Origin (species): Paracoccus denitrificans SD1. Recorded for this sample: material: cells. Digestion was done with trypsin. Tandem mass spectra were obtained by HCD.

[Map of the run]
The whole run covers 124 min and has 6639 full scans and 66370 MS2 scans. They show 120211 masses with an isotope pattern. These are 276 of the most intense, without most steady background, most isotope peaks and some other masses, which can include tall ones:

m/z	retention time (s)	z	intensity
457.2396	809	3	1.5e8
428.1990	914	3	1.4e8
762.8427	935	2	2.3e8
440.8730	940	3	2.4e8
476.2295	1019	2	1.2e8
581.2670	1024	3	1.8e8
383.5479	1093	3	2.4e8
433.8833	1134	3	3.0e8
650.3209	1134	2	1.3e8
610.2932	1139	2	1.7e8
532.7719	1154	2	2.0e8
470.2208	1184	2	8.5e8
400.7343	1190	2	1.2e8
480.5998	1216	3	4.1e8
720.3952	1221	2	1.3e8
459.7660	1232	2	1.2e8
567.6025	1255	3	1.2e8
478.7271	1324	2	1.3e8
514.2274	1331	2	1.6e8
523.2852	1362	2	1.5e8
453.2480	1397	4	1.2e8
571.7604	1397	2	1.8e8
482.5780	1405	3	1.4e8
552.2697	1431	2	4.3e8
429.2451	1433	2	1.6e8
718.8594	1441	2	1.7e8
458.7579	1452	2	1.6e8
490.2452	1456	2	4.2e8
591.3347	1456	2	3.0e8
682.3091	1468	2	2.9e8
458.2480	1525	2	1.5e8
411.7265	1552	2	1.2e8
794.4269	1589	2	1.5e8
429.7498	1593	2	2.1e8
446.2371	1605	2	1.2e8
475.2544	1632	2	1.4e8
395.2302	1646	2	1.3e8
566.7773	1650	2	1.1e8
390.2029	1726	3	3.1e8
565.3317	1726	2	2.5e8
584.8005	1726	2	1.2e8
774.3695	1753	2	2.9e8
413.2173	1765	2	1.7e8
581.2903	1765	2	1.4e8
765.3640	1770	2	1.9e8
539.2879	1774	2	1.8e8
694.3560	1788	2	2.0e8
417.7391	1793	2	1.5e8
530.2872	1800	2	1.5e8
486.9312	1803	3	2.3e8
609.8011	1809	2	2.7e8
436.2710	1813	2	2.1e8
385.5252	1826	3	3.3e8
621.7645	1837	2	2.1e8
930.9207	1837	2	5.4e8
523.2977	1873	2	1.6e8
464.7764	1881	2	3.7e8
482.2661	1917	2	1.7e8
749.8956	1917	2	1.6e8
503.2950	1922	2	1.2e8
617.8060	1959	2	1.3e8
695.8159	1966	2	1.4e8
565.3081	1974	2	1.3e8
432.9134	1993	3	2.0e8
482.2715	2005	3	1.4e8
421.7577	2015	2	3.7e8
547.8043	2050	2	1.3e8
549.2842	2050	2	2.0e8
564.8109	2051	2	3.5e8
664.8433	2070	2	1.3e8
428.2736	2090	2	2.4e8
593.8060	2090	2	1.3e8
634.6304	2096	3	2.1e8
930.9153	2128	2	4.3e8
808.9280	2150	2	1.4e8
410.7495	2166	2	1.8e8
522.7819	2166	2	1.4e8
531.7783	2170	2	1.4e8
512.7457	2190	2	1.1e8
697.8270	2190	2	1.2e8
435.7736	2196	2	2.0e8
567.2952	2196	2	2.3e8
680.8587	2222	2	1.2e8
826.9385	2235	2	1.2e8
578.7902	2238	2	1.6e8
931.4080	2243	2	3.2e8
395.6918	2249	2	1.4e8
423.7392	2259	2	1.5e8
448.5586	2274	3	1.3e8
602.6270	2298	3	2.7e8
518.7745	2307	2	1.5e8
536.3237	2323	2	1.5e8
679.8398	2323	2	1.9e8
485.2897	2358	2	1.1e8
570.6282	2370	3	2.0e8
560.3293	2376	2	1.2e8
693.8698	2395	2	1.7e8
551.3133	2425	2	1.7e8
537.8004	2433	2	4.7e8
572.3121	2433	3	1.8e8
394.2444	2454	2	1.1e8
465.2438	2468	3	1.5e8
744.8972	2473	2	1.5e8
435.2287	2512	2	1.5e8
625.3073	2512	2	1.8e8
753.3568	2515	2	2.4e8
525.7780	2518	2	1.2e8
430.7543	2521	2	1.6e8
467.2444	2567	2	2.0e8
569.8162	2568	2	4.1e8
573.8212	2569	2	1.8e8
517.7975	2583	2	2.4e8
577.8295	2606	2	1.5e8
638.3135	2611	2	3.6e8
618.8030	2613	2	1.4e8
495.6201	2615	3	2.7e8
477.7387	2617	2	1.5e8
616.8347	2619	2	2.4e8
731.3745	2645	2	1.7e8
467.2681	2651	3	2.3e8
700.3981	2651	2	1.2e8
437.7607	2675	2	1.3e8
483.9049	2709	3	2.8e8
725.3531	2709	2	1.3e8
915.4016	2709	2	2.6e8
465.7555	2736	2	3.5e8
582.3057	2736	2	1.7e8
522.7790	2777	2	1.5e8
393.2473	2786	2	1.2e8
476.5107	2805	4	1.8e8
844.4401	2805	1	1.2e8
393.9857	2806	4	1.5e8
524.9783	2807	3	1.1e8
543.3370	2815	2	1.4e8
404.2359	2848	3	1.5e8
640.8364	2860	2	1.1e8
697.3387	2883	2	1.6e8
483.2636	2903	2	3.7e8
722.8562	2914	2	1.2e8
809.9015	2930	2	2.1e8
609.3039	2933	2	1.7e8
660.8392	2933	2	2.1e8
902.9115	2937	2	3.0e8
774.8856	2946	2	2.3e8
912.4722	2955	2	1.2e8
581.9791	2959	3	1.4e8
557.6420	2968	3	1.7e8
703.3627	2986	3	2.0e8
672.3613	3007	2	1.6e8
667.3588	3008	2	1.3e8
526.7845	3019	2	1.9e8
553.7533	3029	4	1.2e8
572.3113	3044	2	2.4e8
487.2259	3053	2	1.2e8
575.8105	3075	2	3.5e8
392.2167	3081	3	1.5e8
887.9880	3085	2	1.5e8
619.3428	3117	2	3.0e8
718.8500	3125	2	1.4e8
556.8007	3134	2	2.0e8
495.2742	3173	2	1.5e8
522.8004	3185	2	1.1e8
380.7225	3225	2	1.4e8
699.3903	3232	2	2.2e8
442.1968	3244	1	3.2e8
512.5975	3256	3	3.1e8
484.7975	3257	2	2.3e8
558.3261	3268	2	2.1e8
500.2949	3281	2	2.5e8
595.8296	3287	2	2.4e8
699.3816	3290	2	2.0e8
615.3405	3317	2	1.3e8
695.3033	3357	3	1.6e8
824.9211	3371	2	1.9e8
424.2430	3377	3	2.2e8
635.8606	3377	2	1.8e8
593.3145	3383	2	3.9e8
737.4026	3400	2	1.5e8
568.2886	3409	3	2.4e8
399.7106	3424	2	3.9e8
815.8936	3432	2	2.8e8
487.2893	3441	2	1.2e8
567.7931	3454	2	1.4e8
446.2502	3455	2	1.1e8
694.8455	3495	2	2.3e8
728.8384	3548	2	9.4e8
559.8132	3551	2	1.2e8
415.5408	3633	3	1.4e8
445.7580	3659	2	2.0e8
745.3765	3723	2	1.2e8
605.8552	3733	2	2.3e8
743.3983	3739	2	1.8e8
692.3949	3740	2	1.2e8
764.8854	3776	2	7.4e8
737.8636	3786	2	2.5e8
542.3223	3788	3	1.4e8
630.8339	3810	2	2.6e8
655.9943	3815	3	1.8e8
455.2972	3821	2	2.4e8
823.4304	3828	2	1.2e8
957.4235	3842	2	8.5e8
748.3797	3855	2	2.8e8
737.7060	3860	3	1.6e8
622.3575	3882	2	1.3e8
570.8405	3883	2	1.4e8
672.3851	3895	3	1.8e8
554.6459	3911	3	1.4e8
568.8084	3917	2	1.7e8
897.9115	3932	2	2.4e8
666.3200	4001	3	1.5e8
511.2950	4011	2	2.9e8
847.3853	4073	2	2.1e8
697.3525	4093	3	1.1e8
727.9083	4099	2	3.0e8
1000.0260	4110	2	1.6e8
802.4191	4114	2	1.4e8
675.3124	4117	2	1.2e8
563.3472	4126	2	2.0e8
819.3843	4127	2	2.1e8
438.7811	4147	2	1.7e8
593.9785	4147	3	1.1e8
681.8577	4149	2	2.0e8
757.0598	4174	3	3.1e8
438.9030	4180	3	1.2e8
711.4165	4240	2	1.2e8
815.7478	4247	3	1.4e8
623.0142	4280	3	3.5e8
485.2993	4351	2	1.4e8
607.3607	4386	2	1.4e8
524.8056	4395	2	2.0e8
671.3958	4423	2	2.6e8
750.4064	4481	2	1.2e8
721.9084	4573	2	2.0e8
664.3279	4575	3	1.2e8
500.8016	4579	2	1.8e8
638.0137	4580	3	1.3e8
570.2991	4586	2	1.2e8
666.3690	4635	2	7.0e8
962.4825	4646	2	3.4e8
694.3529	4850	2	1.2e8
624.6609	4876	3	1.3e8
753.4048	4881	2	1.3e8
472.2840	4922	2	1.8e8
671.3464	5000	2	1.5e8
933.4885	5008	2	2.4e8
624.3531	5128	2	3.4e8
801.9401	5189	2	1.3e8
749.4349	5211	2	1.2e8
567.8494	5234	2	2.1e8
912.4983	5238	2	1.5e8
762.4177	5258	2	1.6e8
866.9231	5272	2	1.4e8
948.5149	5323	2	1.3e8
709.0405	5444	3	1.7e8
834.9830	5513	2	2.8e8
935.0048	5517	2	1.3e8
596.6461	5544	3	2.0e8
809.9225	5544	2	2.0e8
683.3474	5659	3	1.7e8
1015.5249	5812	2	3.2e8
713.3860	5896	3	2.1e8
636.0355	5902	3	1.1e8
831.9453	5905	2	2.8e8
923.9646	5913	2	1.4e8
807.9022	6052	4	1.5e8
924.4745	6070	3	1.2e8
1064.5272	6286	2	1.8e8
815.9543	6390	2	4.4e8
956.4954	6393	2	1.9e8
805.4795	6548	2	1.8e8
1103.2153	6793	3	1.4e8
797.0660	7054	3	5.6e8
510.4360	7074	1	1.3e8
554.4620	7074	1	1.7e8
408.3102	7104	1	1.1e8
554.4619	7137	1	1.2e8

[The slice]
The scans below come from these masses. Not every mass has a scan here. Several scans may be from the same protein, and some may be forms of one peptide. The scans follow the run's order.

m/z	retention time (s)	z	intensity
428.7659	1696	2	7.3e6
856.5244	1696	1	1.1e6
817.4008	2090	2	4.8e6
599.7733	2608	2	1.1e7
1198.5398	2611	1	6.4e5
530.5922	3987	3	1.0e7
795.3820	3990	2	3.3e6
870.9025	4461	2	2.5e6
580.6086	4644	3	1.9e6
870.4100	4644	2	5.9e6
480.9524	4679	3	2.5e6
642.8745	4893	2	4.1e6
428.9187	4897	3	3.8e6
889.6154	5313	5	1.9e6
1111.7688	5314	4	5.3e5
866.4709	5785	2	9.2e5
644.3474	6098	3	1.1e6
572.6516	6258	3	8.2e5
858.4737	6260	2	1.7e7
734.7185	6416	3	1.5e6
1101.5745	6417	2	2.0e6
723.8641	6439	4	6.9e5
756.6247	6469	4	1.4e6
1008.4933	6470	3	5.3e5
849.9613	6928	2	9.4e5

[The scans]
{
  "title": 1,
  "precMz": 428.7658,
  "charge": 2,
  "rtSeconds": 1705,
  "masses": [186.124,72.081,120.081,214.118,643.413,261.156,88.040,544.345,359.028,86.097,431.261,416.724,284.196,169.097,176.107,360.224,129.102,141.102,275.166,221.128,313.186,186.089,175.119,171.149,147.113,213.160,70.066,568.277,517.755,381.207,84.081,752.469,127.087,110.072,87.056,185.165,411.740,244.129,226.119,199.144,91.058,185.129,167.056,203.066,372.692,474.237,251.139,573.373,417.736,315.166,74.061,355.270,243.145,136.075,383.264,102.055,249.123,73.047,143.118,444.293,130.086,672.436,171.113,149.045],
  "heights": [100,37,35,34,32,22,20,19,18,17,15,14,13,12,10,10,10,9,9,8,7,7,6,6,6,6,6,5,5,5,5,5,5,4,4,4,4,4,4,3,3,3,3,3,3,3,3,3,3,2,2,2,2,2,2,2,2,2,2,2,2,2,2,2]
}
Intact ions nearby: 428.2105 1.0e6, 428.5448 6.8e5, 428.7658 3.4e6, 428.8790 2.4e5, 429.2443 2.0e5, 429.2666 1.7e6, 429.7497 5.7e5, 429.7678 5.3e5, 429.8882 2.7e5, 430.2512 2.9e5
Peak annotations: 72.081 [V immonium], 84.081 [K-17 immonium], 86.097 [L/I immonium], 87.056 [a1], 129.102 [y1-18], 130.086 [y1-17], 143.118 [internal AV-28], 147.113 [y1], 171.113 [internal AV], 171.149 [internal VV-28], 185.129 [internal LA], 185.165 [internal VL-28], 186.124 [a2], 199.144 [internal VV], 213.160 [internal VL], 214.118 [b2], 243.145 [y2-18], 244.129 [y2-17], 261.156 [y2], 284.196 [internal VLA], 313.186 [b3], 360.224 [y3], 383.264 [internal VVLA], 431.261 [y4], 544.345 [y5], 643.413 [y6]
First choice: NVVLAVNK (0.99)

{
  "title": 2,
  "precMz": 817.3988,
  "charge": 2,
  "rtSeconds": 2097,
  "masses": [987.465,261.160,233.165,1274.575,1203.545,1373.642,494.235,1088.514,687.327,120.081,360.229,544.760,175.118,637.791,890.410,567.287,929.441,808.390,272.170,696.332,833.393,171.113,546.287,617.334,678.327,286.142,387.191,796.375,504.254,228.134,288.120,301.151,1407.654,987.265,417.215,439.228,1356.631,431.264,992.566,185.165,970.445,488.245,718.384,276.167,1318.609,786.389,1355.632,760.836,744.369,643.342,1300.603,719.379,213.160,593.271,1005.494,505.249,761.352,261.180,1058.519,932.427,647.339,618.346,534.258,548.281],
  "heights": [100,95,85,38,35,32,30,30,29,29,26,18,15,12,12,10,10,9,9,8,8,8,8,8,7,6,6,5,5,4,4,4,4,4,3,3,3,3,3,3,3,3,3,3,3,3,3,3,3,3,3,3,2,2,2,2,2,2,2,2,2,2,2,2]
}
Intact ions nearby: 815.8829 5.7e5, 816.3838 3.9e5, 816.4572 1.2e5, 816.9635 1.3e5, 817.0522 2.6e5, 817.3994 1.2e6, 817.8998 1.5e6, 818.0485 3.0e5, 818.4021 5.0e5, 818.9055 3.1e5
Peak annotations: 120.081 [F immonium], 171.113 [internal VA], 175.118 [y1], 185.165 [internal IV-28], 213.160 [internal IV], 233.165 [a2], 261.160 [b2], 276.167 [y2], 286.142 [internal VAD], 288.120 [internal ADT], 360.229 [b3], 431.264 [b4], 439.228 [y3], 494.235 [y8^2+], 534.258 [b10^2+], 544.760 [y9^2+], 546.287 [b5], 567.287 [y4], 593.271 [y10-18^2+], 637.791 [y11^2+], 647.339 [b6], 678.327 [y5-18], 687.327 [y12^2+], 696.332 [y5], 808.390 [precursor-18^2+], 833.393 [y6], 890.410 [y7], 970.445 [y8-17], 987.465 [y8], 1088.514 [y9], 1203.545 [y10], 1274.575 [y11], 1355.632 [y12-18], 1356.631 [y12-17], 1373.642 [y12]
First choice: FIVADTPGHEQYTR (0.99)

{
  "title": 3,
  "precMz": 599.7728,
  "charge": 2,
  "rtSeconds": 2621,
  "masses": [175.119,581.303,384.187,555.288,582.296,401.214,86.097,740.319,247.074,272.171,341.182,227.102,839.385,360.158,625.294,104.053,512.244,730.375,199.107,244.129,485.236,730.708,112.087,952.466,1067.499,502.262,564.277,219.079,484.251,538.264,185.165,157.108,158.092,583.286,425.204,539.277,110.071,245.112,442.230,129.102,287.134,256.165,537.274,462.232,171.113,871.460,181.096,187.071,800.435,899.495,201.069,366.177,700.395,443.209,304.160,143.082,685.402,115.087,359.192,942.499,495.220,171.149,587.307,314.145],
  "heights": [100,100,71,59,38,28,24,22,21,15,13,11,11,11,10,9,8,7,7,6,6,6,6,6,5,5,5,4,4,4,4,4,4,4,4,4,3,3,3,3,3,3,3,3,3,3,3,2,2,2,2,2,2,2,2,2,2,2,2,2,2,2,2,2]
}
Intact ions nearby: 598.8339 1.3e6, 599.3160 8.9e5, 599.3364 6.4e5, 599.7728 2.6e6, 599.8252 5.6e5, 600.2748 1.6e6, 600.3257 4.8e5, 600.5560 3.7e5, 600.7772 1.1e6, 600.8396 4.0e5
Peak annotations: 86.097 [L/I immonium], 104.053 [M immonium], 112.087 [R-17 immonium], 157.108 [y1-18], 158.092 [y1-17], 175.119 [y1], 219.079 [a2], 247.074 [b2], 287.134 [y2-17], 304.160 [y2], 360.158 [b3], 443.209 [internal DLVD], 462.232 [y4], 625.294 [y5], 740.319 [y6], 839.385 [y7], 952.466 [y8], 1067.499 [y9]
First choice: MDLVDYSAER (0.99)

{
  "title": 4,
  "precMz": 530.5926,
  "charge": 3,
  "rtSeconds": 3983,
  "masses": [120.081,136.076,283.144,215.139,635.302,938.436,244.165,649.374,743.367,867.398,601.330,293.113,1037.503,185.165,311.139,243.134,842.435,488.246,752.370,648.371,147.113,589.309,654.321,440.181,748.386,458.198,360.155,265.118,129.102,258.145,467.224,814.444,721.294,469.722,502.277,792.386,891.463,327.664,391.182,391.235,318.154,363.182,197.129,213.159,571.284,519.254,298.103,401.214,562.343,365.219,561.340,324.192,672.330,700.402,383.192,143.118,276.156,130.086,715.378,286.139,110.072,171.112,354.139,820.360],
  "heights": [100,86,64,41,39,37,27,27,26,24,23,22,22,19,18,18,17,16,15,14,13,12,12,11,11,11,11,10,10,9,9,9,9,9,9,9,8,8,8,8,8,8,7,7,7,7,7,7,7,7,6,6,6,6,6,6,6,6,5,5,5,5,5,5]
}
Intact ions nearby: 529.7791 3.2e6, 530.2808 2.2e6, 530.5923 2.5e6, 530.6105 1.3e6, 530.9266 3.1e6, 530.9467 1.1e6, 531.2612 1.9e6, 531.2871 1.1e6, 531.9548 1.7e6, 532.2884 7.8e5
Peak annotations: 110.072 [H immonium], 120.081 [F immonium], 129.102 [y1-18], 130.086 [y1-17], 136.076 [Y immonium], 143.118 [internal VA-28], 147.113 [y1], 171.112 [internal VA], 185.165 [internal IV-28], 213.159 [internal IV], 215.139 [internal EI-28], 243.134 [internal EI], 265.118 [internal YE-28], 283.144 [a2], 286.139 [internal VAD], 293.113 [internal YE], 311.139 [b2], 365.219 [y3], 440.181 [b3], 469.722 [y8^2+], 502.277 [y4], 519.254 [y9^2+], 589.309 [y5], 752.370 [y6], 867.398 [y7], 938.436 [y8], 1037.503 [y9]
First choice: FYEIVADYSHFAK (0.99)

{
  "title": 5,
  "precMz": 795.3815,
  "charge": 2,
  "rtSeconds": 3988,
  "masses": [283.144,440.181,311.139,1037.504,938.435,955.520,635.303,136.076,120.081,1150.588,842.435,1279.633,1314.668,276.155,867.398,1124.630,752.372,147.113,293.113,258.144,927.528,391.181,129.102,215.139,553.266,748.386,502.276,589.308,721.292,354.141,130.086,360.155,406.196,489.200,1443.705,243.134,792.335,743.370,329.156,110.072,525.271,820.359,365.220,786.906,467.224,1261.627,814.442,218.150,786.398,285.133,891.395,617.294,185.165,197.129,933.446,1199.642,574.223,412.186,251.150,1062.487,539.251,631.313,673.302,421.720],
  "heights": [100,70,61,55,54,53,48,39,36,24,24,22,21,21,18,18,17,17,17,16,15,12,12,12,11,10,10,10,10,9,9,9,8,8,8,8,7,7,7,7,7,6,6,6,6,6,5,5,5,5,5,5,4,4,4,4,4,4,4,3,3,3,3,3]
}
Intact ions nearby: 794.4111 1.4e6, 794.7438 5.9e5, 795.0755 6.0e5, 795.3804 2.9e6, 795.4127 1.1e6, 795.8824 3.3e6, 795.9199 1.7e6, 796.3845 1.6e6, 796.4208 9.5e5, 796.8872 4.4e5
Same neutral mass as scan 4, at another charge and at about the same time. The peaks in common include scan 4's y1, y3, y4, y5, y6, y7, y8 and y9.
Peak annotations: 110.072 [H immonium], 120.081 [F immonium], 129.102 [y1-18], 130.086 [y1-17], 136.076 [Y immonium], 147.113 [y1], 215.139 [internal EI-28], 218.150 [y2], 243.134 [internal EI], 283.144 [a2], 285.133 [internal HF], 293.113 [internal YE], 311.139 [b2], 365.220 [y3], 406.196 [internal YEI], 412.186 [a3], 440.181 [b3], 502.276 [y4], 525.271 [a4], 553.266 [b4], 589.308 [y5], 631.313 [y11-18^2+], 752.372 [y6], 867.398 [y7], 938.435 [y8], 1037.504 [y9], 1150.588 [y10], 1261.627 [y11-18], 1279.633 [y11]
First choice: FYEIVADYSHFAK (0.99)

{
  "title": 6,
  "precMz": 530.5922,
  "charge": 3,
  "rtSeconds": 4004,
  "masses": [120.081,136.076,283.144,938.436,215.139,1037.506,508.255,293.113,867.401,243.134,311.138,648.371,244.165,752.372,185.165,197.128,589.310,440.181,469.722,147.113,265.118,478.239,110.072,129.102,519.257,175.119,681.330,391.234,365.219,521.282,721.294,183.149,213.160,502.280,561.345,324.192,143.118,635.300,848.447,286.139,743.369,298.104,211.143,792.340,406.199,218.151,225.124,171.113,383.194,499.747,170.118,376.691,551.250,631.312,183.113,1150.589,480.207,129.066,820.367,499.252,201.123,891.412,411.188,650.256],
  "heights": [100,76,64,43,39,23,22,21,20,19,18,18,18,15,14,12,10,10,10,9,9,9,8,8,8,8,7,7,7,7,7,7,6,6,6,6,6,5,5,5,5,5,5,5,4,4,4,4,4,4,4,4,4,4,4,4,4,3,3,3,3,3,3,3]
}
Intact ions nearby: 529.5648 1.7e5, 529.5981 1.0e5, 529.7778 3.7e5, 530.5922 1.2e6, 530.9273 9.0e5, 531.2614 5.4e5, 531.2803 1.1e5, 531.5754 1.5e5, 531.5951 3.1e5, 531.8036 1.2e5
The same precursor as scan 4 and at about the same time. Shared peaks include that scan's y4, y5, y6, y7, y8, y8^2+, y9 and y9^2+.
Peak annotations: 110.072 [H immonium], 120.081 [F immonium], 129.102 [y1-18], 136.076 [Y immonium], 143.118 [internal VA-28], 147.113 [y1], 171.113 [internal VA], 183.113 [y3^2+], 185.165 [internal IV-28], 201.123 [y2-17], 213.160 [internal IV], 215.139 [internal EI-28], 218.151 [y2], 225.124 [internal EI-18], 243.134 [internal EI], 265.118 [internal YE-28], 283.144 [a2], 286.139 [internal VAD], 293.113 [internal YE], 311.138 [b2], 365.219 [y3], 376.691 [y6^2+], 406.199 [internal YEI], 440.181 [b3], 469.722 [y8^2+], 502.280 [y4], 519.257 [y9^2+], 589.310 [y5], 631.312 [y11-18^2+], 752.372 [y6], 867.401 [y7], 938.436 [y8], 1037.506 [y9], 1150.589 [y10]
First choice: FYEIVADYSHFAK (0.99)

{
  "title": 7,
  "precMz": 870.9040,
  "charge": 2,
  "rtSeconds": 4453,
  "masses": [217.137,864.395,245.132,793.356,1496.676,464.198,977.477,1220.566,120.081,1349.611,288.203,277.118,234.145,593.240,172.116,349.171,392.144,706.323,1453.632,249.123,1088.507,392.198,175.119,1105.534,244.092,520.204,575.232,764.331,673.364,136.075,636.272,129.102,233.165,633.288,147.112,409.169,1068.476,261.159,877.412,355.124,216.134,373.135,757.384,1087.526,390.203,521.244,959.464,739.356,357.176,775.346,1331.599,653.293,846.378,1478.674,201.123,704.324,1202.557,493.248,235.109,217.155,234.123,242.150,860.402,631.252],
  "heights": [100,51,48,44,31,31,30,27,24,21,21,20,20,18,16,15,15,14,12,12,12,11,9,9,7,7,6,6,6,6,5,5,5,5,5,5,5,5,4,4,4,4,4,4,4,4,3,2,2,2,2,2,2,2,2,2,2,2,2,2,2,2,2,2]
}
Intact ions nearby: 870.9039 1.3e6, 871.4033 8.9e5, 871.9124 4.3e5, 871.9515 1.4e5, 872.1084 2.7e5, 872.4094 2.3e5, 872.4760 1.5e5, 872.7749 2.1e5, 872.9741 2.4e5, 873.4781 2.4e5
Peak annotations: 120.081 [F immonium], 129.102 [y1-18], 147.112 [y1], 201.123 [internal SL], 216.134 [y2-18], 217.137 [a2], 233.165 [internal IF-28], 234.145 [y2], 242.150 [internal QL], 244.092 [internal DQ], 245.132 [b2], 249.123 [internal FE-28], 261.159 [internal IF], 277.118 [internal FE], 349.171 [y3], 355.124 [internal EDQ-18], 357.176 [internal DQL], 373.135 [internal EDQ], 390.203 [internal IFE], 392.144 [internal FED], 392.198 [b3], 464.198 [y4], 493.248 [a4], 520.204 [internal FEDQ], 521.244 [b4], 575.232 [y5-18], 593.240 [y5], 636.272 [b5], 706.323 [y6], 764.331 [b6], 775.346 [y7-18], 793.356 [y7], 846.378 [y8-18], 864.395 [y8], 877.412 [b7], 959.464 [y9-18], 977.477 [y9], 1087.526 [y10-18], 1088.507 [y10-17], 1105.534 [y10], 1202.557 [y11-18], 1220.566 [y11], 1331.599 [y12-18], 1349.611 [y12], 1478.674 [y13-18], 1496.676 [y13]
First choice: MIFEDQLASLEN[Deamidated]DSK (0.99)

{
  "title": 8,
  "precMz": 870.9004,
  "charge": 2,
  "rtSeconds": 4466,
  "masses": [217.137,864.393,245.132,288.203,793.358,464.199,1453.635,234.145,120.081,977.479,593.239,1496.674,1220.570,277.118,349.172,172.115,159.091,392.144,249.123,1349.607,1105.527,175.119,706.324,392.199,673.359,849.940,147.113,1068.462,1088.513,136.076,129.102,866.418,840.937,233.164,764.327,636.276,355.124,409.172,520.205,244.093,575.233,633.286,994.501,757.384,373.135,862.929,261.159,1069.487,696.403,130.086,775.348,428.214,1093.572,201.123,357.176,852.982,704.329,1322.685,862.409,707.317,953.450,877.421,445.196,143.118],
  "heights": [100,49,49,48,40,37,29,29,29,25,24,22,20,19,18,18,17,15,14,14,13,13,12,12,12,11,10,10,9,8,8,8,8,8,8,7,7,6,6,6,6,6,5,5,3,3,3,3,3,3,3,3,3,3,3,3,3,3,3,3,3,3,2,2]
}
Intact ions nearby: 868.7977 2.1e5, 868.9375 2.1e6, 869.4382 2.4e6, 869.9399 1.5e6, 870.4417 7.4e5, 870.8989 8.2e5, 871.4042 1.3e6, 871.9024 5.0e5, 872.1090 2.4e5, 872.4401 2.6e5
Same precursor as scan 7 and at about the same time. The peaks in common include that scan's y6, y7, y8, y9, y10, y11, y12 and y13.
Peak annotations: 120.081 [F immonium], 129.102 [y1-18], 130.086 [y1-17], 147.113 [y1], 201.123 [internal SL], 217.137 [a2], 233.164 [internal IF-28], 234.145 [y2], 244.093 [internal DQ], 245.132 [b2], 249.123 [internal FE-28], 261.159 [internal IF], 277.118 [internal FE], 349.172 [y3], 355.124 [internal EDQ-18], 357.176 [internal DQL], 373.135 [internal EDQ], 392.144 [internal FED], 392.199 [b3], 428.214 [internal DQLA], 445.196 [internal SLEN[Deamidated]], 464.199 [y4], 520.205 [internal FEDQ], 575.233 [y5-18], 593.239 [y5], 636.276 [b5], 706.324 [y6], 764.327 [b6], 775.348 [y7-18], 793.358 [y7], 864.393 [y8], 877.421 [b7], 977.479 [y9], 1088.513 [y10-17], 1105.527 [y10], 1220.570 [y11], 1349.607 [y12], 1496.674 [y13]
First choice: MIFEDQLASLEN[Deamidated]DSK (0.99)

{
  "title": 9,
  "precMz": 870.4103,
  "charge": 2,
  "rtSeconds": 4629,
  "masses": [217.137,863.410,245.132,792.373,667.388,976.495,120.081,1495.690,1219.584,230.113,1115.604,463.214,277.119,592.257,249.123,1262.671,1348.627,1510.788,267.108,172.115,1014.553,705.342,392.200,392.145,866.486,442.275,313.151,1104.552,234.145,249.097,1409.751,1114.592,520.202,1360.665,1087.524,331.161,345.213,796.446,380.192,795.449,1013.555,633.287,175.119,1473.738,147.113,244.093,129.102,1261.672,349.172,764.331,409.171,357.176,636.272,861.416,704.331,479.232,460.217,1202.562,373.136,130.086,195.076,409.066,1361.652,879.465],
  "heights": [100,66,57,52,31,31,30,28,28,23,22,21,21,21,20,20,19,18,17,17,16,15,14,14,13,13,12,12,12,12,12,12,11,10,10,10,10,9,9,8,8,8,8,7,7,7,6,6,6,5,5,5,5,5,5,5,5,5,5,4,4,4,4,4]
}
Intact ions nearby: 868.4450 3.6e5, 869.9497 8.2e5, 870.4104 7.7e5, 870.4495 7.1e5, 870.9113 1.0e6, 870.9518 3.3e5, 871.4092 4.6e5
Against scan 8, the neutral mass is about 0.98 Da lighter. Recurring here: scan 8's b2, b3, b5, b6, y1, y2 and y3. Shifted by that mass: scan 8's y4 to 463.214, y5 to 592.257, y6 to 705.342, y7 to 792.373, y8 to 863.410.
Peak annotations: 120.081 [F immonium], 129.102 [y1-18], 130.086 [y1-17], 147.113 [y1], 217.137 [a2], 234.145 [y2], 244.093 [internal DQ], 245.132 [b2], 249.123 [internal FE-28], 277.119 [internal FE], 331.161 [y3-18], 349.172 [y3], 357.176 [internal DQL], 373.136 [internal EDQ], 392.145 [internal FED], 392.200 [b3], 463.214 [y4], 520.202 [internal FEDQ], 592.257 [y5], 636.272 [b5], 705.342 [y6], 764.331 [b6], 792.373 [y7], 863.410 [y8], 976.495 [y9], 1087.524 [y10-17], 1104.552 [y10], 1202.562 [y11-17], 1219.584 [y11], 1348.627 [y12], 1495.690 [y13]
First choice: MIFEDQLASLENDSK (0.99)
Looks chimeric with: TQTFFTFAQPQPGLR, 2+, precursor 869.95. Ions: 175.119 [y1], 230.113 [b2], 442.275 [y4], 667.388 [y6], 795.449 [y7], 866.486 [y8], 1013.555 [y9], 1261.672 [y11]

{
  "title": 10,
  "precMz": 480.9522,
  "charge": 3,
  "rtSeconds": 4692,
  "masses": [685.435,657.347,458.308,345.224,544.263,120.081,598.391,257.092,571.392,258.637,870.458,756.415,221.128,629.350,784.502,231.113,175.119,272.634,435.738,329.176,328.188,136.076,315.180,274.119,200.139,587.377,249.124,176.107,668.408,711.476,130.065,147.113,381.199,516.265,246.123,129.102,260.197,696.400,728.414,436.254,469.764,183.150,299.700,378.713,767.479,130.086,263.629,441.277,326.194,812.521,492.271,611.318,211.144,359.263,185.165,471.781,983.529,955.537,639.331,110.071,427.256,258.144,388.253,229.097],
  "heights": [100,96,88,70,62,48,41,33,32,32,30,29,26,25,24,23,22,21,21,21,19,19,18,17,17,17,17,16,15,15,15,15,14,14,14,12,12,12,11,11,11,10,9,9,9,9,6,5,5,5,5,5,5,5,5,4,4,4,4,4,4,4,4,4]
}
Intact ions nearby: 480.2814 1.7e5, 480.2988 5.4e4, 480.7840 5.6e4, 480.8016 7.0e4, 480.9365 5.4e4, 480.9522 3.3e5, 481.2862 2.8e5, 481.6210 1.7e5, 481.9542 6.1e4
Peak annotations: 110.071 [H immonium], 136.076 [Y immonium], 175.119 [y1], 263.629 [b4-18^2+], 272.634 [b4^2+], 329.176 [b5^2+], 345.224 [y3], 378.713 [b6^2+], 381.199 [b3], 441.277 [y4-17], 458.308 [y4], 492.271 [b8^2+], 516.265 [a4], 544.263 [b4], 571.392 [y5], 629.350 [a5], 639.331 [b5-18], 657.347 [b5], 668.408 [y6-17], 685.435 [y6], 756.415 [b6], 767.479 [y7-17], 784.502 [y7], 870.458 [b7]
First choice: RHSYLVNLLGIR (0.99)

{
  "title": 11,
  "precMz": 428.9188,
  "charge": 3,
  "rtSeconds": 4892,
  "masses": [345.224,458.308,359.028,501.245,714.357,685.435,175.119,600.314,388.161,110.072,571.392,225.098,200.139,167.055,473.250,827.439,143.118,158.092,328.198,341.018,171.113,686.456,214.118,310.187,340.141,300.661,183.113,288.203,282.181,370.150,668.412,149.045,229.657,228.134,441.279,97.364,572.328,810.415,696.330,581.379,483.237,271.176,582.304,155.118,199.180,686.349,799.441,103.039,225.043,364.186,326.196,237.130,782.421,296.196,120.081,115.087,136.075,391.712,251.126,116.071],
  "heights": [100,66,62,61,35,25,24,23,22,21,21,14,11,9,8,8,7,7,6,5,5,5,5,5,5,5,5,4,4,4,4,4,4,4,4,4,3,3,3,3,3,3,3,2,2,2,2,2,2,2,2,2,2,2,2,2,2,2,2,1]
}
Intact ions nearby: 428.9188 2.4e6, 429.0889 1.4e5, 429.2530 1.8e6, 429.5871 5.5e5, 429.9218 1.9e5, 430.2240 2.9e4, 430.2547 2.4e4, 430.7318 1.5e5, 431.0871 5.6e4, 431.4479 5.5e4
Against scan 10, the neutral mass is about 156.10 Da lighter. Recurring here: scan 10's y1, y3, y4, y5 and y6. Shifted by that mass, divided by the ion's charge: scan 10's b3 to 225.098 (b2 here), b4 to 388.161 (b3 here), b5 to 501.245 (b4 here), b5^2+ to 251.126 (b4^2+ here), b6 to 600.314 (b5 here).
Peak annotations: 110.072 [H immonium], 136.075 [Y immonium], 143.118 [internal LG-28], 158.092 [y1-17], 171.113 [internal LG], 175.119 [y1], 200.139 [internal NL-28], 214.118 [internal VN], 225.098 [b2], 228.134 [internal NL], 229.657 [y4^2+], 251.126 [b4^2+], 271.176 [y2-17], 288.203 [y2], 300.661 [b5^2+], 328.198 [y3-17], 345.224 [y3], 364.186 [internal SYL], 370.150 [b3-18], 388.161 [b3], 441.279 [y4-17], 458.308 [y4], 473.250 [a4], 483.237 [b4-18], 501.245 [b4], 571.392 [y5], 582.304 [b5-18], 600.314 [b5], 668.412 [y6-17], 685.435 [y6], 714.357 [b6], 799.441 [a7], 810.415 [b7-17], 827.439 [b7]
First choice: HSYLVNLLGIR (0.99)

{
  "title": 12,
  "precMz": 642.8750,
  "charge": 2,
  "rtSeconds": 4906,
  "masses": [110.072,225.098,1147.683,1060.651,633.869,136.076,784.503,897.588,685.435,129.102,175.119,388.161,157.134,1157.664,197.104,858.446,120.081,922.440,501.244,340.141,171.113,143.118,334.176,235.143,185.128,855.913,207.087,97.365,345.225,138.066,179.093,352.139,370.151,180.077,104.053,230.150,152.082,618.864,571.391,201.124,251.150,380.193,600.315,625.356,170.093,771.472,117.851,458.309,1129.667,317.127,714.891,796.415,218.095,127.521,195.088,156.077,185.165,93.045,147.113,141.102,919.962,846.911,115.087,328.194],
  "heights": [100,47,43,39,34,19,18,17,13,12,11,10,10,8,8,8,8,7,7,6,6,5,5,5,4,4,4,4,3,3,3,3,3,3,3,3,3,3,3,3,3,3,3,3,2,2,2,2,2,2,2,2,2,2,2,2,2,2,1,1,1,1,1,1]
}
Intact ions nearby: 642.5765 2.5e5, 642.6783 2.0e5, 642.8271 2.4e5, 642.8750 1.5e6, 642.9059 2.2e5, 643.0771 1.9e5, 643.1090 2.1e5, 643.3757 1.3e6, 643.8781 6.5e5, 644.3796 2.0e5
The same neutral mass as scan 11, at another charge and at about the same time. The peaks in common include scan 11's b3, b4, b5, y1, y3, y4, y5 and y6.
Peak annotations: 110.072 [H immonium], 136.076 [Y immonium], 143.118 [internal LG-28], 171.113 [internal LG], 175.119 [y1], 197.104 [a2], 207.087 [b2-18], 225.098 [b2], 328.194 [y3-17], 345.225 [y3], 370.151 [b3-18], 388.161 [b3], 458.309 [y4], 501.244 [b4], 571.391 [y5], 600.315 [b5], 633.869 [precursor-18^2+], 685.435 [y6], 784.503 [y7], 897.588 [y8], 1060.651 [y9], 1129.667 [y10-18], 1147.683 [y10]
First choice: HSYLVNLLGIR (0.99)

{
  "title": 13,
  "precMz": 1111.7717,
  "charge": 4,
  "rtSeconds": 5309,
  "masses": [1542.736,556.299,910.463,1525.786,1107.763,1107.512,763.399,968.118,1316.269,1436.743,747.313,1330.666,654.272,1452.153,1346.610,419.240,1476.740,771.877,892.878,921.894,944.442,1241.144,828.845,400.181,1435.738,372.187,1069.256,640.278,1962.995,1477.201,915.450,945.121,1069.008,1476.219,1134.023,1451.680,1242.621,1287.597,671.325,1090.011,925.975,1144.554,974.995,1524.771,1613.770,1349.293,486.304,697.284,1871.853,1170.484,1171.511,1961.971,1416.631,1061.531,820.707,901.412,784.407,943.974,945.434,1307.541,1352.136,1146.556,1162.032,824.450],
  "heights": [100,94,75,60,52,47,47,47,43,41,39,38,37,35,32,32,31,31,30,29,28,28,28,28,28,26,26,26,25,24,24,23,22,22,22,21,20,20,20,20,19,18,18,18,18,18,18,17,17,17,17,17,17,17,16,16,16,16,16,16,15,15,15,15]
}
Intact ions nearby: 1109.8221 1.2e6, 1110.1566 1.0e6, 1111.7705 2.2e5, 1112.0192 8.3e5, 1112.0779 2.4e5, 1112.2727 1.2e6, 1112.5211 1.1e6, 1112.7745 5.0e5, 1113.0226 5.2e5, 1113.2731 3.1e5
Peak annotations: 372.187 [a4], 400.181 [b4], 419.240 [y3], 556.299 [y4], 654.272 [b12^2+], 671.325 [y5], 747.313 [b13^2+], 771.877 [y13^2+], 784.407 [y6], 820.707 [b22^3+], 828.845 [b14^2+], 892.878 [b15^2+], 901.412 [b24^3+], 915.450 [y7], 944.442 [b25^3+], 968.118 [b26^3+], 1090.011 [y19^2+], 1107.512 [precursor-17^4+], 1107.763 [precursor-17^4+ 13C], 1144.554 [y9], 1146.556 [y20^2+], 1162.032 [b21^2+], 1170.484 [b11], 1307.541 [b12], 1330.666 [y24^2+], 1346.610 [y11], 1451.680 [b26^2+], 1476.219 [y26^2+], 1542.736 [y13], 1613.770 [y14], 1871.853 [y16]
First choice: GDNIVSHSDNMHWYQGPTLLGHLEEAPVSDTQMLDHPFR (0.99)

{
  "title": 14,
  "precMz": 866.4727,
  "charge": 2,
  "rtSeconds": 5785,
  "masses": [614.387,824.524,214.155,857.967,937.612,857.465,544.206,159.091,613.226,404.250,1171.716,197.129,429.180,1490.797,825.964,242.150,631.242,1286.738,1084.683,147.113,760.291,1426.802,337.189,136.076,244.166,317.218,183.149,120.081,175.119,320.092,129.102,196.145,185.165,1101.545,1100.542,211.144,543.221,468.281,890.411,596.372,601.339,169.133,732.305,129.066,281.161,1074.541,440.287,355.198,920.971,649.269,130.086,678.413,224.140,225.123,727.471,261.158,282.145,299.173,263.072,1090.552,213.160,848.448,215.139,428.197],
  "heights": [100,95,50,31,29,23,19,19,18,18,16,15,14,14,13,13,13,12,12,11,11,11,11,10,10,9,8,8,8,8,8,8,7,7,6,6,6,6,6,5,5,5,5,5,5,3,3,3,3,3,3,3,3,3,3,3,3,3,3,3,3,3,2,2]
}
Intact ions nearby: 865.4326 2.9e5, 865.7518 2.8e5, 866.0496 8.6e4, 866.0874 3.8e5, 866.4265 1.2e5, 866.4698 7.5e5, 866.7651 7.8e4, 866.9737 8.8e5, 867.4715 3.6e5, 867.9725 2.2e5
Peak annotations: 120.081 [F immonium], 129.102 [y1-18], 130.086 [y1-17], 147.113 [y1], 183.149 [internal LP-28], 211.144 [internal LP], 214.155 [a2], 224.140 [b2-18], 225.123 [b2-17], 242.150 [b2], 263.072 [internal M[Oxidation]D], 281.161 [b3-18], 282.145 [b3-17], 299.173 [b3], 317.218 [y3], 320.092 [internal GM[Oxidation]D], 355.198 [internal PISG], 404.250 [y4], 428.197 [b4-18], 429.180 [b4-17], 468.281 [internal PISGL], 543.221 [b5-18], 544.206 [b5-17], 596.372 [y6-18], 614.387 [y6], 631.242 [b6-17], 727.471 [y7], 824.524 [y8], 857.465 [precursor-18^2+], 857.967 [precursor-17^2+], 890.411 [b8-18], 937.612 [y9], 1084.683 [y10], 1100.542 [b10-18], 1101.545 [b10-17], 1171.716 [y11], 1286.738 [y12], 1426.802 [y14-64], 1490.797 [y14]
First choice: QIGM[Oxidation]DSFLPIPISGLK (0.99)

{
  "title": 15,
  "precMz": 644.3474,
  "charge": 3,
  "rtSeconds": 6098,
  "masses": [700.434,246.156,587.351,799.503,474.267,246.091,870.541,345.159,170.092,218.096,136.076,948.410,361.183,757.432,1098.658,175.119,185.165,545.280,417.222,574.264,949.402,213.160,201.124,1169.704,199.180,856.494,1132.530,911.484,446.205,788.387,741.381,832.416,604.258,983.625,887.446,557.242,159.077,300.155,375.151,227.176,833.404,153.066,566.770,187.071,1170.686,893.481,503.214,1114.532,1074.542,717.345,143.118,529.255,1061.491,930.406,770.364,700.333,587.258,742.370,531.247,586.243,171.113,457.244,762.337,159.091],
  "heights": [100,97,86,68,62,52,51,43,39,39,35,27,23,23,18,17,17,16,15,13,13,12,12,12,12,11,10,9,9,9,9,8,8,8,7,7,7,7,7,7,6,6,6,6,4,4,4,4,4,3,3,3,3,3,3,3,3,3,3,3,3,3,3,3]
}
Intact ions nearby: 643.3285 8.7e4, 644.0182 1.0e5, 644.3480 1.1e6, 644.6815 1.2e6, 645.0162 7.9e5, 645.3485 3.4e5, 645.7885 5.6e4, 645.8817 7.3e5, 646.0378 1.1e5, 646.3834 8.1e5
Peak annotations: 143.118 [internal AV-28], 159.077 [internal TG], 171.113 [internal AV], 175.119 [y1], 185.165 [internal VI-28], 187.071 [internal AD], 199.180 [internal IL-28], 201.124 [internal VT], 213.160 [internal VI], 218.096 [a2], 227.176 [internal IL], 246.091 [b2], 246.156 [y2], 300.155 [internal ADL], 345.159 [b3], 361.183 [y3], 375.151 [internal STAD], 446.205 [b4], 457.244 [y4-17], 474.267 [y4], 557.242 [b6-17], 574.264 [b6], 587.351 [y5], 700.434 [y6], 799.503 [y7], 870.541 [y8], 930.406 [b10-18], 948.410 [b10], 983.625 [y9], 1061.491 [b11], 1098.658 [y10], 1132.530 [b12]
First choice: NMVTGASTADLAVILIDAR (0.99)
Looks chimeric with: QALEIADIGYVLVQGANR, 3+, precursor 644.02. Ions: 417.222 [y4], 545.280 [y5], 741.381 [b7], 757.432 [y7], 856.494 [y8], 911.484 [b9], 1074.542 [b10]

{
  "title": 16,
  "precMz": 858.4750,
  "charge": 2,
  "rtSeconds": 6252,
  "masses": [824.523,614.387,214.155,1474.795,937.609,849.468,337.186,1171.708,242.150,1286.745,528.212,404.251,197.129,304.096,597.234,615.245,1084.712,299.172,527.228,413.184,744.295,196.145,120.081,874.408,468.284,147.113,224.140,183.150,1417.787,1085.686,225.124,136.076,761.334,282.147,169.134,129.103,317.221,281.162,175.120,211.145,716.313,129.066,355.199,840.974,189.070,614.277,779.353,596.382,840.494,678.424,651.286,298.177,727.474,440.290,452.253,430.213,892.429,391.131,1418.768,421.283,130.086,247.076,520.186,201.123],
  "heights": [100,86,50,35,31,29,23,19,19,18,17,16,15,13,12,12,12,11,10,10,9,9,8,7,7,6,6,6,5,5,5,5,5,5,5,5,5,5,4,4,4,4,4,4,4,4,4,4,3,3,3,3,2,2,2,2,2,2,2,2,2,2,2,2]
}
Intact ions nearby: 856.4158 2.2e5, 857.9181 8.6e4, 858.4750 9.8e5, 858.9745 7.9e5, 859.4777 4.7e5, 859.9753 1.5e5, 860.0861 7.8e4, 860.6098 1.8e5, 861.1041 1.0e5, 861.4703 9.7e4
Compared with scan 14, the neutral mass is about 16.00 Da lighter. Shared peaks include that scan's y3, y4, y6, y7, y8, y9, y11 and y12. Moved by the same mass: scan 14's y14 to 1474.795.
Peak annotations: 120.081 [F immonium], 129.103 [y1-18], 130.086 [y1-17], 147.113 [y1], 183.150 [internal LP-28], 189.070 [internal GM], 201.123 [internal IS], 211.145 [internal LP], 214.155 [a2], 224.140 [b2-18], 225.124 [b2-17], 242.150 [b2], 247.076 [internal MD], 281.162 [b3-18], 282.147 [b3-17], 298.177 [internal PIS], 299.172 [b3], 304.096 [internal GMD], 317.221 [y3], 355.199 [internal PISG], 391.131 [internal GMDS], 404.251 [y4], 413.184 [b4-17], 421.283 [internal LPIP], 430.213 [b4], 468.284 [internal PISGL], 527.228 [b5-18], 528.212 [b5-17], 596.382 [y6-18], 614.387 [y6], 615.245 [b6-17], 727.474 [y7], 761.334 [b7-18], 824.523 [y8], 849.468 [precursor-18^2+], 874.408 [b8-18], 892.429 [b8], 937.609 [y9], 1171.708 [y11], 1286.745 [y12], 1417.787 [y13], 1474.795 [y14]
First choice: QIGMDSFLPIPISGLK (0.99)

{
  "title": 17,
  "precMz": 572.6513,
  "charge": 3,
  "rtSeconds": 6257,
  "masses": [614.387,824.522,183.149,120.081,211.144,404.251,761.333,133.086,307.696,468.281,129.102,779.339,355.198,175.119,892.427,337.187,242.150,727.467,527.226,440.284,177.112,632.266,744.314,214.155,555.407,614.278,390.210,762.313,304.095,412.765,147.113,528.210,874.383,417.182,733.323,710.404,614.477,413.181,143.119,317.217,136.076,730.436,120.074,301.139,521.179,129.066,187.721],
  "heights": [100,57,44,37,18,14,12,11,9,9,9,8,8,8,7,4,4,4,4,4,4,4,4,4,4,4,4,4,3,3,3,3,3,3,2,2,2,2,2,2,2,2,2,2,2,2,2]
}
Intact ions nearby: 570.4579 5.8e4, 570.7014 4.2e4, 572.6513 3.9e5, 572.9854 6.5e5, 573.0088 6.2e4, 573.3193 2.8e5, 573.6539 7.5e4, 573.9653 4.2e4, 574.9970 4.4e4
Same neutral mass as scan 16, in a different charge state and at about the same time. The peaks in common include scan 16's b2, b8, y1, y3, y4, y6, y7 and y8.
Peak annotations: 120.081 [F immonium], 129.102 [y1-18], 147.113 [y1], 183.149 [internal LP-28], 211.144 [internal LP], 214.155 [a2], 242.150 [b2], 304.095 [internal GMD], 307.696 [y6^2+], 317.217 [y3], 355.198 [internal PISG], 404.251 [y4], 412.765 [y8^2+], 413.181 [b4-17], 417.182 [internal IGMD], 468.281 [internal PISGL], 527.226 [b5-18], 528.210 [b5-17], 614.387 [y6], 632.266 [b6], 727.467 [y7], 761.333 [b7-18], 762.313 [b7-17], 779.339 [b7], 824.522 [y8], 892.427 [b8]
First choice: QIGMDSFLPIPISGLK (0.99)

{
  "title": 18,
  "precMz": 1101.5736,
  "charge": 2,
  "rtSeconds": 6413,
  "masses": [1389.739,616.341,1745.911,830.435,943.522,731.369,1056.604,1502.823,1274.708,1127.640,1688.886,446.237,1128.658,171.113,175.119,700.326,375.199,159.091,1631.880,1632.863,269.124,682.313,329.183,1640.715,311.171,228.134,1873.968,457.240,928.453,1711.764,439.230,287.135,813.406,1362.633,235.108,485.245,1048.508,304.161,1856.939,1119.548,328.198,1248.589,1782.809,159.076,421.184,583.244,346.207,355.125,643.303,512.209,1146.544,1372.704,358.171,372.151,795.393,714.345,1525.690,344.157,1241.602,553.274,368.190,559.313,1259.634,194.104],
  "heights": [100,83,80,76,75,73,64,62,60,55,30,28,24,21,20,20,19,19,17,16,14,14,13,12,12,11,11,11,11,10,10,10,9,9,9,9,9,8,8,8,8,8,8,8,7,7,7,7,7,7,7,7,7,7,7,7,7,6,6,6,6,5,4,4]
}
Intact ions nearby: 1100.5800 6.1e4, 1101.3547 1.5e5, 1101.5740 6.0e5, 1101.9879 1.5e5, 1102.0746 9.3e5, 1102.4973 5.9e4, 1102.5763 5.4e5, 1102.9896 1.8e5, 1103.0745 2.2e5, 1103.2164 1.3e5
Peak annotations: 159.076 [internal GT], 171.113 [b2], 175.119 [y1], 228.134 [b3], 287.135 [y2-17], 304.161 [y2], 311.171 [b4-18], 329.183 [b4], 344.157 [internal GTQG], 358.171 [y3-17], 372.151 [internal QGGE], 375.199 [y3], 439.230 [b5-18], 446.237 [y4], 457.240 [b5], 553.274 [b7-18], 616.341 [y6], 682.313 [b8-18], 700.326 [b8], 714.345 [y7-17], 731.369 [y7], 795.393 [b9-18], 813.406 [b9], 830.435 [y8], 943.522 [y9], 1056.604 [y10], 1127.640 [y11], 1146.544 [b12], 1259.634 [b13], 1274.708 [y12], 1372.704 [b14], 1389.739 [y13], 1502.823 [y14], 1631.880 [y15], 1688.886 [y16], 1745.911 [y17], 1856.939 [y18-17], 1873.968 [y18]
First choice: AVGTQGGEIDFALLVDGLAAER (0.99)

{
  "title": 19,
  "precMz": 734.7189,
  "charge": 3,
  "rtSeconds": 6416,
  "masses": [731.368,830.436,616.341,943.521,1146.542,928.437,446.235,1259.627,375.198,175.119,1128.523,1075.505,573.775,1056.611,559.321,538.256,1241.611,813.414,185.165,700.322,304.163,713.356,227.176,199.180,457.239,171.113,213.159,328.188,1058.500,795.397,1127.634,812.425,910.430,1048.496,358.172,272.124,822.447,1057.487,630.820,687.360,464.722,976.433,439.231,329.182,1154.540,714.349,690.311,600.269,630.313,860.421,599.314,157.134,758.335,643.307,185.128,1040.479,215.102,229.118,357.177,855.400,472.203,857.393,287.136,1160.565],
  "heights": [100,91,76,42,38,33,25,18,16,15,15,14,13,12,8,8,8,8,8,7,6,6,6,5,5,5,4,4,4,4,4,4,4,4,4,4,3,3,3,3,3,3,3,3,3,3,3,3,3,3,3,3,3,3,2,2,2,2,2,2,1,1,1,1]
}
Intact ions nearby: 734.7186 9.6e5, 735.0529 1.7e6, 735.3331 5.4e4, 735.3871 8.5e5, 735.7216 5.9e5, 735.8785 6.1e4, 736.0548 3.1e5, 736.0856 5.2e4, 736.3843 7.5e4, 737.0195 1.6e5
Same neutral mass as scan 18, at another charge and at about the same time. The peaks in common include scan 18's y3, y4, y6, y7, y8, y9, y10 and y11.
Peak annotations: 157.134 [internal AL-28], 171.113 [b2], 175.119 [y1], 185.128 [internal AL], 185.165 [internal LV-28], 199.180 [internal LL-28], 213.159 [internal LV], 215.102 [internal VD], 227.176 [internal LL], 229.118 [internal ID], 272.124 [internal VDG], 287.136 [y2-17], 304.163 [y2], 328.188 [internal LVD], 329.182 [b4], 357.177 [internal GGEI], 358.172 [y3-17], 375.198 [y3], 439.231 [b5-18], 446.235 [y4], 457.239 [b5], 559.321 [y5], 599.314 [y6-17], 616.341 [y6], 700.322 [b8], 713.356 [y7-18], 731.368 [y7], 795.397 [b9-18], 812.425 [y8-18], 813.414 [b9], 830.436 [y8], 910.430 [b10-18], 928.437 [b10], 943.521 [y9], 1056.611 [y10], 1057.487 [b11-18], 1058.500 [b11-18 13C], 1075.505 [b11], 1127.634 [y11], 1128.523 [b12-18], 1146.542 [b12], 1241.611 [b13-18], 1259.627 [b13]
First choice: AVGTQGGEIDFALLVDGLAAER (0.99)

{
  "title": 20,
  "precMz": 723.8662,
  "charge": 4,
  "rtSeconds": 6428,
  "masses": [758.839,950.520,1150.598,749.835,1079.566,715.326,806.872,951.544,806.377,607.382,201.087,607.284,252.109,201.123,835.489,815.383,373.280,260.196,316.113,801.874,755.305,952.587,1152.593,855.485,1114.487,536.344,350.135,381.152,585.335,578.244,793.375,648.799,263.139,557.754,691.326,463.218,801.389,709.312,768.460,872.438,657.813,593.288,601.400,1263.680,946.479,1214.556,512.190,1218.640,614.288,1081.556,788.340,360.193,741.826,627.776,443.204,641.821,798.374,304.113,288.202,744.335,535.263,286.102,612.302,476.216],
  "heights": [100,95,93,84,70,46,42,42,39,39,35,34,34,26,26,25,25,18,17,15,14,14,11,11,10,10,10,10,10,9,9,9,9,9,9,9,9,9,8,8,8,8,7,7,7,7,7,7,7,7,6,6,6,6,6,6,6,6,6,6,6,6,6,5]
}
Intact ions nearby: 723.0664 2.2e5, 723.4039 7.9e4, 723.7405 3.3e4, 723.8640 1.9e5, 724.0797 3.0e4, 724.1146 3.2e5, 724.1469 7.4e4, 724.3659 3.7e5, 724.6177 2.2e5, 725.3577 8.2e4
Peak annotations: 201.087 [internal AE], 201.123 [internal VT], 252.109 [b2], 260.196 [y2], 263.139 [internal VY], 286.102 [internal TDS-18], 304.113 [internal TDS], 316.113 [internal AED], 350.135 [internal DAY], 360.193 [internal PVY], 373.280 [y3], 381.152 [b3], 463.218 [internal IDAY], 476.216 [b8^2+], 512.190 [b4], 536.344 [y4], 557.754 [b9^2+], 607.284 [b10^2+], 607.382 [y5], 648.799 [b11-18^2+], 657.813 [b11^2+], 715.326 [b12^2+], 749.835 [b13-18^2+], 755.305 [b6], 758.839 [b13^2+], 806.377 [b14-18^2+], 806.872 [b14-17^2+], 815.383 [b14^2+], 835.489 [y7], 950.520 [y8], 1079.566 [y9], 1114.487 [b9], 1150.598 [y10], 1263.680 [y11]
First choice: NHEMKDPVYVTDSLIAEDIDAYLLK (0.99)

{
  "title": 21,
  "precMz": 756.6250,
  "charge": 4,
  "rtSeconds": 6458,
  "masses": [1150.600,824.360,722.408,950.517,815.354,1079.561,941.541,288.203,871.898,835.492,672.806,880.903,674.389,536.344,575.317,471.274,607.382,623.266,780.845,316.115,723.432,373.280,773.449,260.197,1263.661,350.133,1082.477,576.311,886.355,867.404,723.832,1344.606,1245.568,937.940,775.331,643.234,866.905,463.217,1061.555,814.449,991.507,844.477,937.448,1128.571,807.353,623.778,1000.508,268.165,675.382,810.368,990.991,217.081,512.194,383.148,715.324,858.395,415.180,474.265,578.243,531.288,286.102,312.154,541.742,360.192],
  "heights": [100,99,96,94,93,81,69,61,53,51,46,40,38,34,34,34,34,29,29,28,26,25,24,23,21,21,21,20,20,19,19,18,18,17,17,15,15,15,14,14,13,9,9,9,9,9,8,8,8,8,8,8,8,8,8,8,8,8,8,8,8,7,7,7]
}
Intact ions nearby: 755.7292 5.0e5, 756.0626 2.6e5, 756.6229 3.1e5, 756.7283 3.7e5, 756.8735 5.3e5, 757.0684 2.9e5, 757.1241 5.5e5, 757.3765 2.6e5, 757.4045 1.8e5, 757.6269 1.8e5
Against scan 20, the neutral mass is about 131.04 Da heavier. Shared peaks include scan 20's y2, y3, y4, y5, y7, y8, y9 and y10. Shifted by that mass, divided by the ion's charge: scan 20's b2 to 383.148 (b3 here), b3 to 512.194 (b4 here), b4 to 643.234 (b5 here), b6 to 886.355 (b7 here), b8^2+ to 541.742 (b9^2+ here).
Peak annotations: 217.081 [internal TD], 260.197 [y2], 312.154 [internal DPV], 316.115 [internal AED], 350.133 [internal DAY], 360.192 [internal PVY], 373.280 [y3], 383.148 [b3], 415.180 [internal DIDA], 463.217 [internal IDAY], 512.194 [b4], 536.344 [y4], 541.742 [b9^2+], 607.382 [y5], 643.234 [b5], 672.806 [b11^2+], 722.408 [y6], 780.845 [b13^2+], 815.354 [b14-18^2+], 824.360 [b14^2+], 835.492 [y7], 871.898 [b15-18^2+], 880.903 [b15^2+], 886.355 [b7], 937.448 [b16^2+], 950.517 [y8], 1061.555 [y9-18], 1079.561 [y9], 1082.477 [b9], 1150.600 [y10], 1344.606 [b11]
First choice: MNHEMKDPVYVTDSLIAEDIDAYLLK (0.99)

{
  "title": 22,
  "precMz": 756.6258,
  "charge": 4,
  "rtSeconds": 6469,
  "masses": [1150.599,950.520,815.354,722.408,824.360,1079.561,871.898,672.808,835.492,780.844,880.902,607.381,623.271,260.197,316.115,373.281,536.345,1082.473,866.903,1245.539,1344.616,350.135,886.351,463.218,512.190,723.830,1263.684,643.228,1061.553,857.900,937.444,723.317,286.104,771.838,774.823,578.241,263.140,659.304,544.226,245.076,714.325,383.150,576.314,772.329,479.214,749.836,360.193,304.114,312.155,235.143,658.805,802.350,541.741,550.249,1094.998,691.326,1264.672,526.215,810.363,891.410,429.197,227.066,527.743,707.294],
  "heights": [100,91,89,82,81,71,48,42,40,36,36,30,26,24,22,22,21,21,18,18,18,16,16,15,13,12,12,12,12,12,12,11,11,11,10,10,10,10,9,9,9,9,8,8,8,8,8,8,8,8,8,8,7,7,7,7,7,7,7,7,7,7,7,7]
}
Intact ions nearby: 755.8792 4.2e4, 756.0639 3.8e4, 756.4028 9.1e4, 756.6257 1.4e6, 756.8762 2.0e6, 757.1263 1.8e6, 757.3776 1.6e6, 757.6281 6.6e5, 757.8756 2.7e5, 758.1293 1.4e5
Same precursor as scan 21 and at about the same time. Shared peaks include that scan's y3, y4, y5, y6, y7, y8, y9 and y10.
Peak annotations: 227.066 [internal ED-18], 235.143 [internal VY-28], 245.076 [internal ED], 260.197 [y2], 263.140 [internal VY], 286.104 [internal TDS-18], 304.114 [internal TDS], 312.155 [internal DPV], 316.115 [internal AED], 350.135 [internal DAY], 360.193 [internal PVY], 373.281 [y3], 383.150 [b3], 429.197 [internal IAED], 463.218 [internal IDAY], 479.214 [internal YVTD], 512.190 [b4], 536.345 [y4], 541.741 [b9^2+], 607.381 [y5], 623.271 [b10^2+], 643.228 [b5], 672.808 [b11^2+], 714.325 [b12-18^2+], 722.408 [y6], 771.838 [b13-18^2+], 772.329 [b13-17^2+], 780.844 [b13^2+], 815.354 [b14-18^2+], 824.360 [b14^2+], 835.492 [y7], 871.898 [b15-18^2+], 880.902 [b15^2+], 886.351 [b7], 937.444 [b16^2+], 950.520 [y8], 1061.553 [y9-18], 1079.561 [y9], 1082.473 [b9], 1094.998 [b19^2+], 1150.599 [y10], 1245.539 [b10], 1263.684 [y11], 1344.616 [b11]
First choice: MNHEMKDPVYVTDSLIAEDIDAYLLK (0.99)

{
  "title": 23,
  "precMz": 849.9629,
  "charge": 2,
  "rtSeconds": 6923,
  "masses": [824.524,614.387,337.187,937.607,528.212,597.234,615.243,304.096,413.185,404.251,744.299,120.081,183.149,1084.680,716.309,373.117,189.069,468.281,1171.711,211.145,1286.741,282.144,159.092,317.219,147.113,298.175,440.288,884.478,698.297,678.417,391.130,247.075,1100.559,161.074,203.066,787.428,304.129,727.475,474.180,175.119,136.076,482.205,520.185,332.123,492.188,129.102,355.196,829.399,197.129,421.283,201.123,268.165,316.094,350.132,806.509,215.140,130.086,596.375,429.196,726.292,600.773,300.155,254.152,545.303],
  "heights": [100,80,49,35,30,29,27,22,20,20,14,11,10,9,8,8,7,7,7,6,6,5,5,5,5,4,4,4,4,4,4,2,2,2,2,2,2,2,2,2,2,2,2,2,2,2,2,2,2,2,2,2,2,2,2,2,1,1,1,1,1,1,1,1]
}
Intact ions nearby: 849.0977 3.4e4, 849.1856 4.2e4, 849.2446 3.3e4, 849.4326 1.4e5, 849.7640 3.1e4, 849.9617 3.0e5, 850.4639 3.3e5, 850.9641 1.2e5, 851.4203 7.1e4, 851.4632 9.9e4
Compared with scan 17, the neutral mass is about 17.02 Da lighter. Shared peaks include that scan's y1, y3, y4, y6, y7 and y8. Moved by the same mass: that scan's b6 to 615.243.
Peak annotations: 120.081 [F immonium], 129.102 [y1-18], 130.086 [y1-17], 147.113 [y1], 161.074 [internal GM-28], 183.149 [internal LP-28], 189.069 [internal GM], 197.129 [a2], 201.123 [internal IS], 203.066 [internal DS], 211.145 [internal LP], 247.075 [internal MD], 254.152 [a3], 282.144 [b3], 298.175 [internal PIS], 304.096 [internal GMD], 317.219 [y3], 332.123 [internal DSF-18], 350.132 [internal DSF], 355.196 [internal PISG], 391.130 [internal GMDS], 404.251 [y4], 413.185 [b4], 421.283 [internal LPIP], 468.281 [internal PISGL], 528.212 [b5], 596.375 [y6-18], 597.234 [b6-18], 614.387 [y6], 615.243 [b6], 727.475 [y7], 744.299 [b7-18], 806.509 [y8-18], 824.524 [y8], 937.607 [y9], 1084.680 [y10], 1171.711 [y11], 1286.741 [y12]
First choice: [Gln->pyro-Glu]-QIGMDSFLPIPISGLK (0.99)

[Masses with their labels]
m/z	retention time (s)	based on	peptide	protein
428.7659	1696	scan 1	NVVLAVNK	cysC
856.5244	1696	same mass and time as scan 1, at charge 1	NVVLAVNK	cysC
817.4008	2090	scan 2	FIVADTPGHEQYTR	cysC
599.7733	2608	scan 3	MDLVDYSAER	cysC
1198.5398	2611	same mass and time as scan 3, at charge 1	MDLVDYSAER	cysC
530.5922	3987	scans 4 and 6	FYEIVADYSHFAK	cysC
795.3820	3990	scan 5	FYEIVADYSHFAK	cysC
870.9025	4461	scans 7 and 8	MIFEDQLASLEN[Deamidated]DSK	cysC
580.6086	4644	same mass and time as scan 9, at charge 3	MIFEDQLASLENDSK	cysC
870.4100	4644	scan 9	MIFEDQLASLENDSK	cysC
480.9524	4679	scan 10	RHSYLVNLLGIR	cysC
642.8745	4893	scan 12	HSYLVNLLGIR	cysC
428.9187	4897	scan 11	HSYLVNLLGIR	cysC
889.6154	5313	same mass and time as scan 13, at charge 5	GDNIVSHSDNMHWYQGPTLLGHLEEAPVSDTQMLDHPFR	cysC
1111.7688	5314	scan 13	GDNIVSHSDNMHWYQGPTLLGHLEEAPVSDTQMLDHPFR	cysC
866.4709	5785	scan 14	QIGM[Oxidation]DSFLPIPISGLK	cysC
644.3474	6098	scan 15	NMVTGASTADLAVILIDAR	cysC
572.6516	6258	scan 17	QIGMDSFLPIPISGLK	cysC
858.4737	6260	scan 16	QIGMDSFLPIPISGLK	cysC
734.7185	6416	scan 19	AVGTQGGEIDFALLVDGLAAER	cysC
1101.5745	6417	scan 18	AVGTQGGEIDFALLVDGLAAER	cysC
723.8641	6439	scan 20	NHEMKDPVYVTDSLIAEDIDAYLLK	cysC
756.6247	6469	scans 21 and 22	MNHEMKDPVYVTDSLIAEDIDAYLLK	cysC
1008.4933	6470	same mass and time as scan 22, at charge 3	MNHEMKDPVYVTDSLIAEDIDAYLLK	cysC
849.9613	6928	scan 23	[Gln->pyro-Glu]-QIGMDSFLPIPISGLK	cysC

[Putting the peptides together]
- Scans 1, 2, 3, 4, 5, 6, 7, 8, 9, 10, 11, 12, 13, 14, 15, 16, 17, 18, 19, 20, 21, 22 and 23: 13 peptides of Multifunctional fusion protein (cysC, A1BAB6). These scans cover residues 1-26, 58-94, 114-146 and 155-252 of its 640 residues.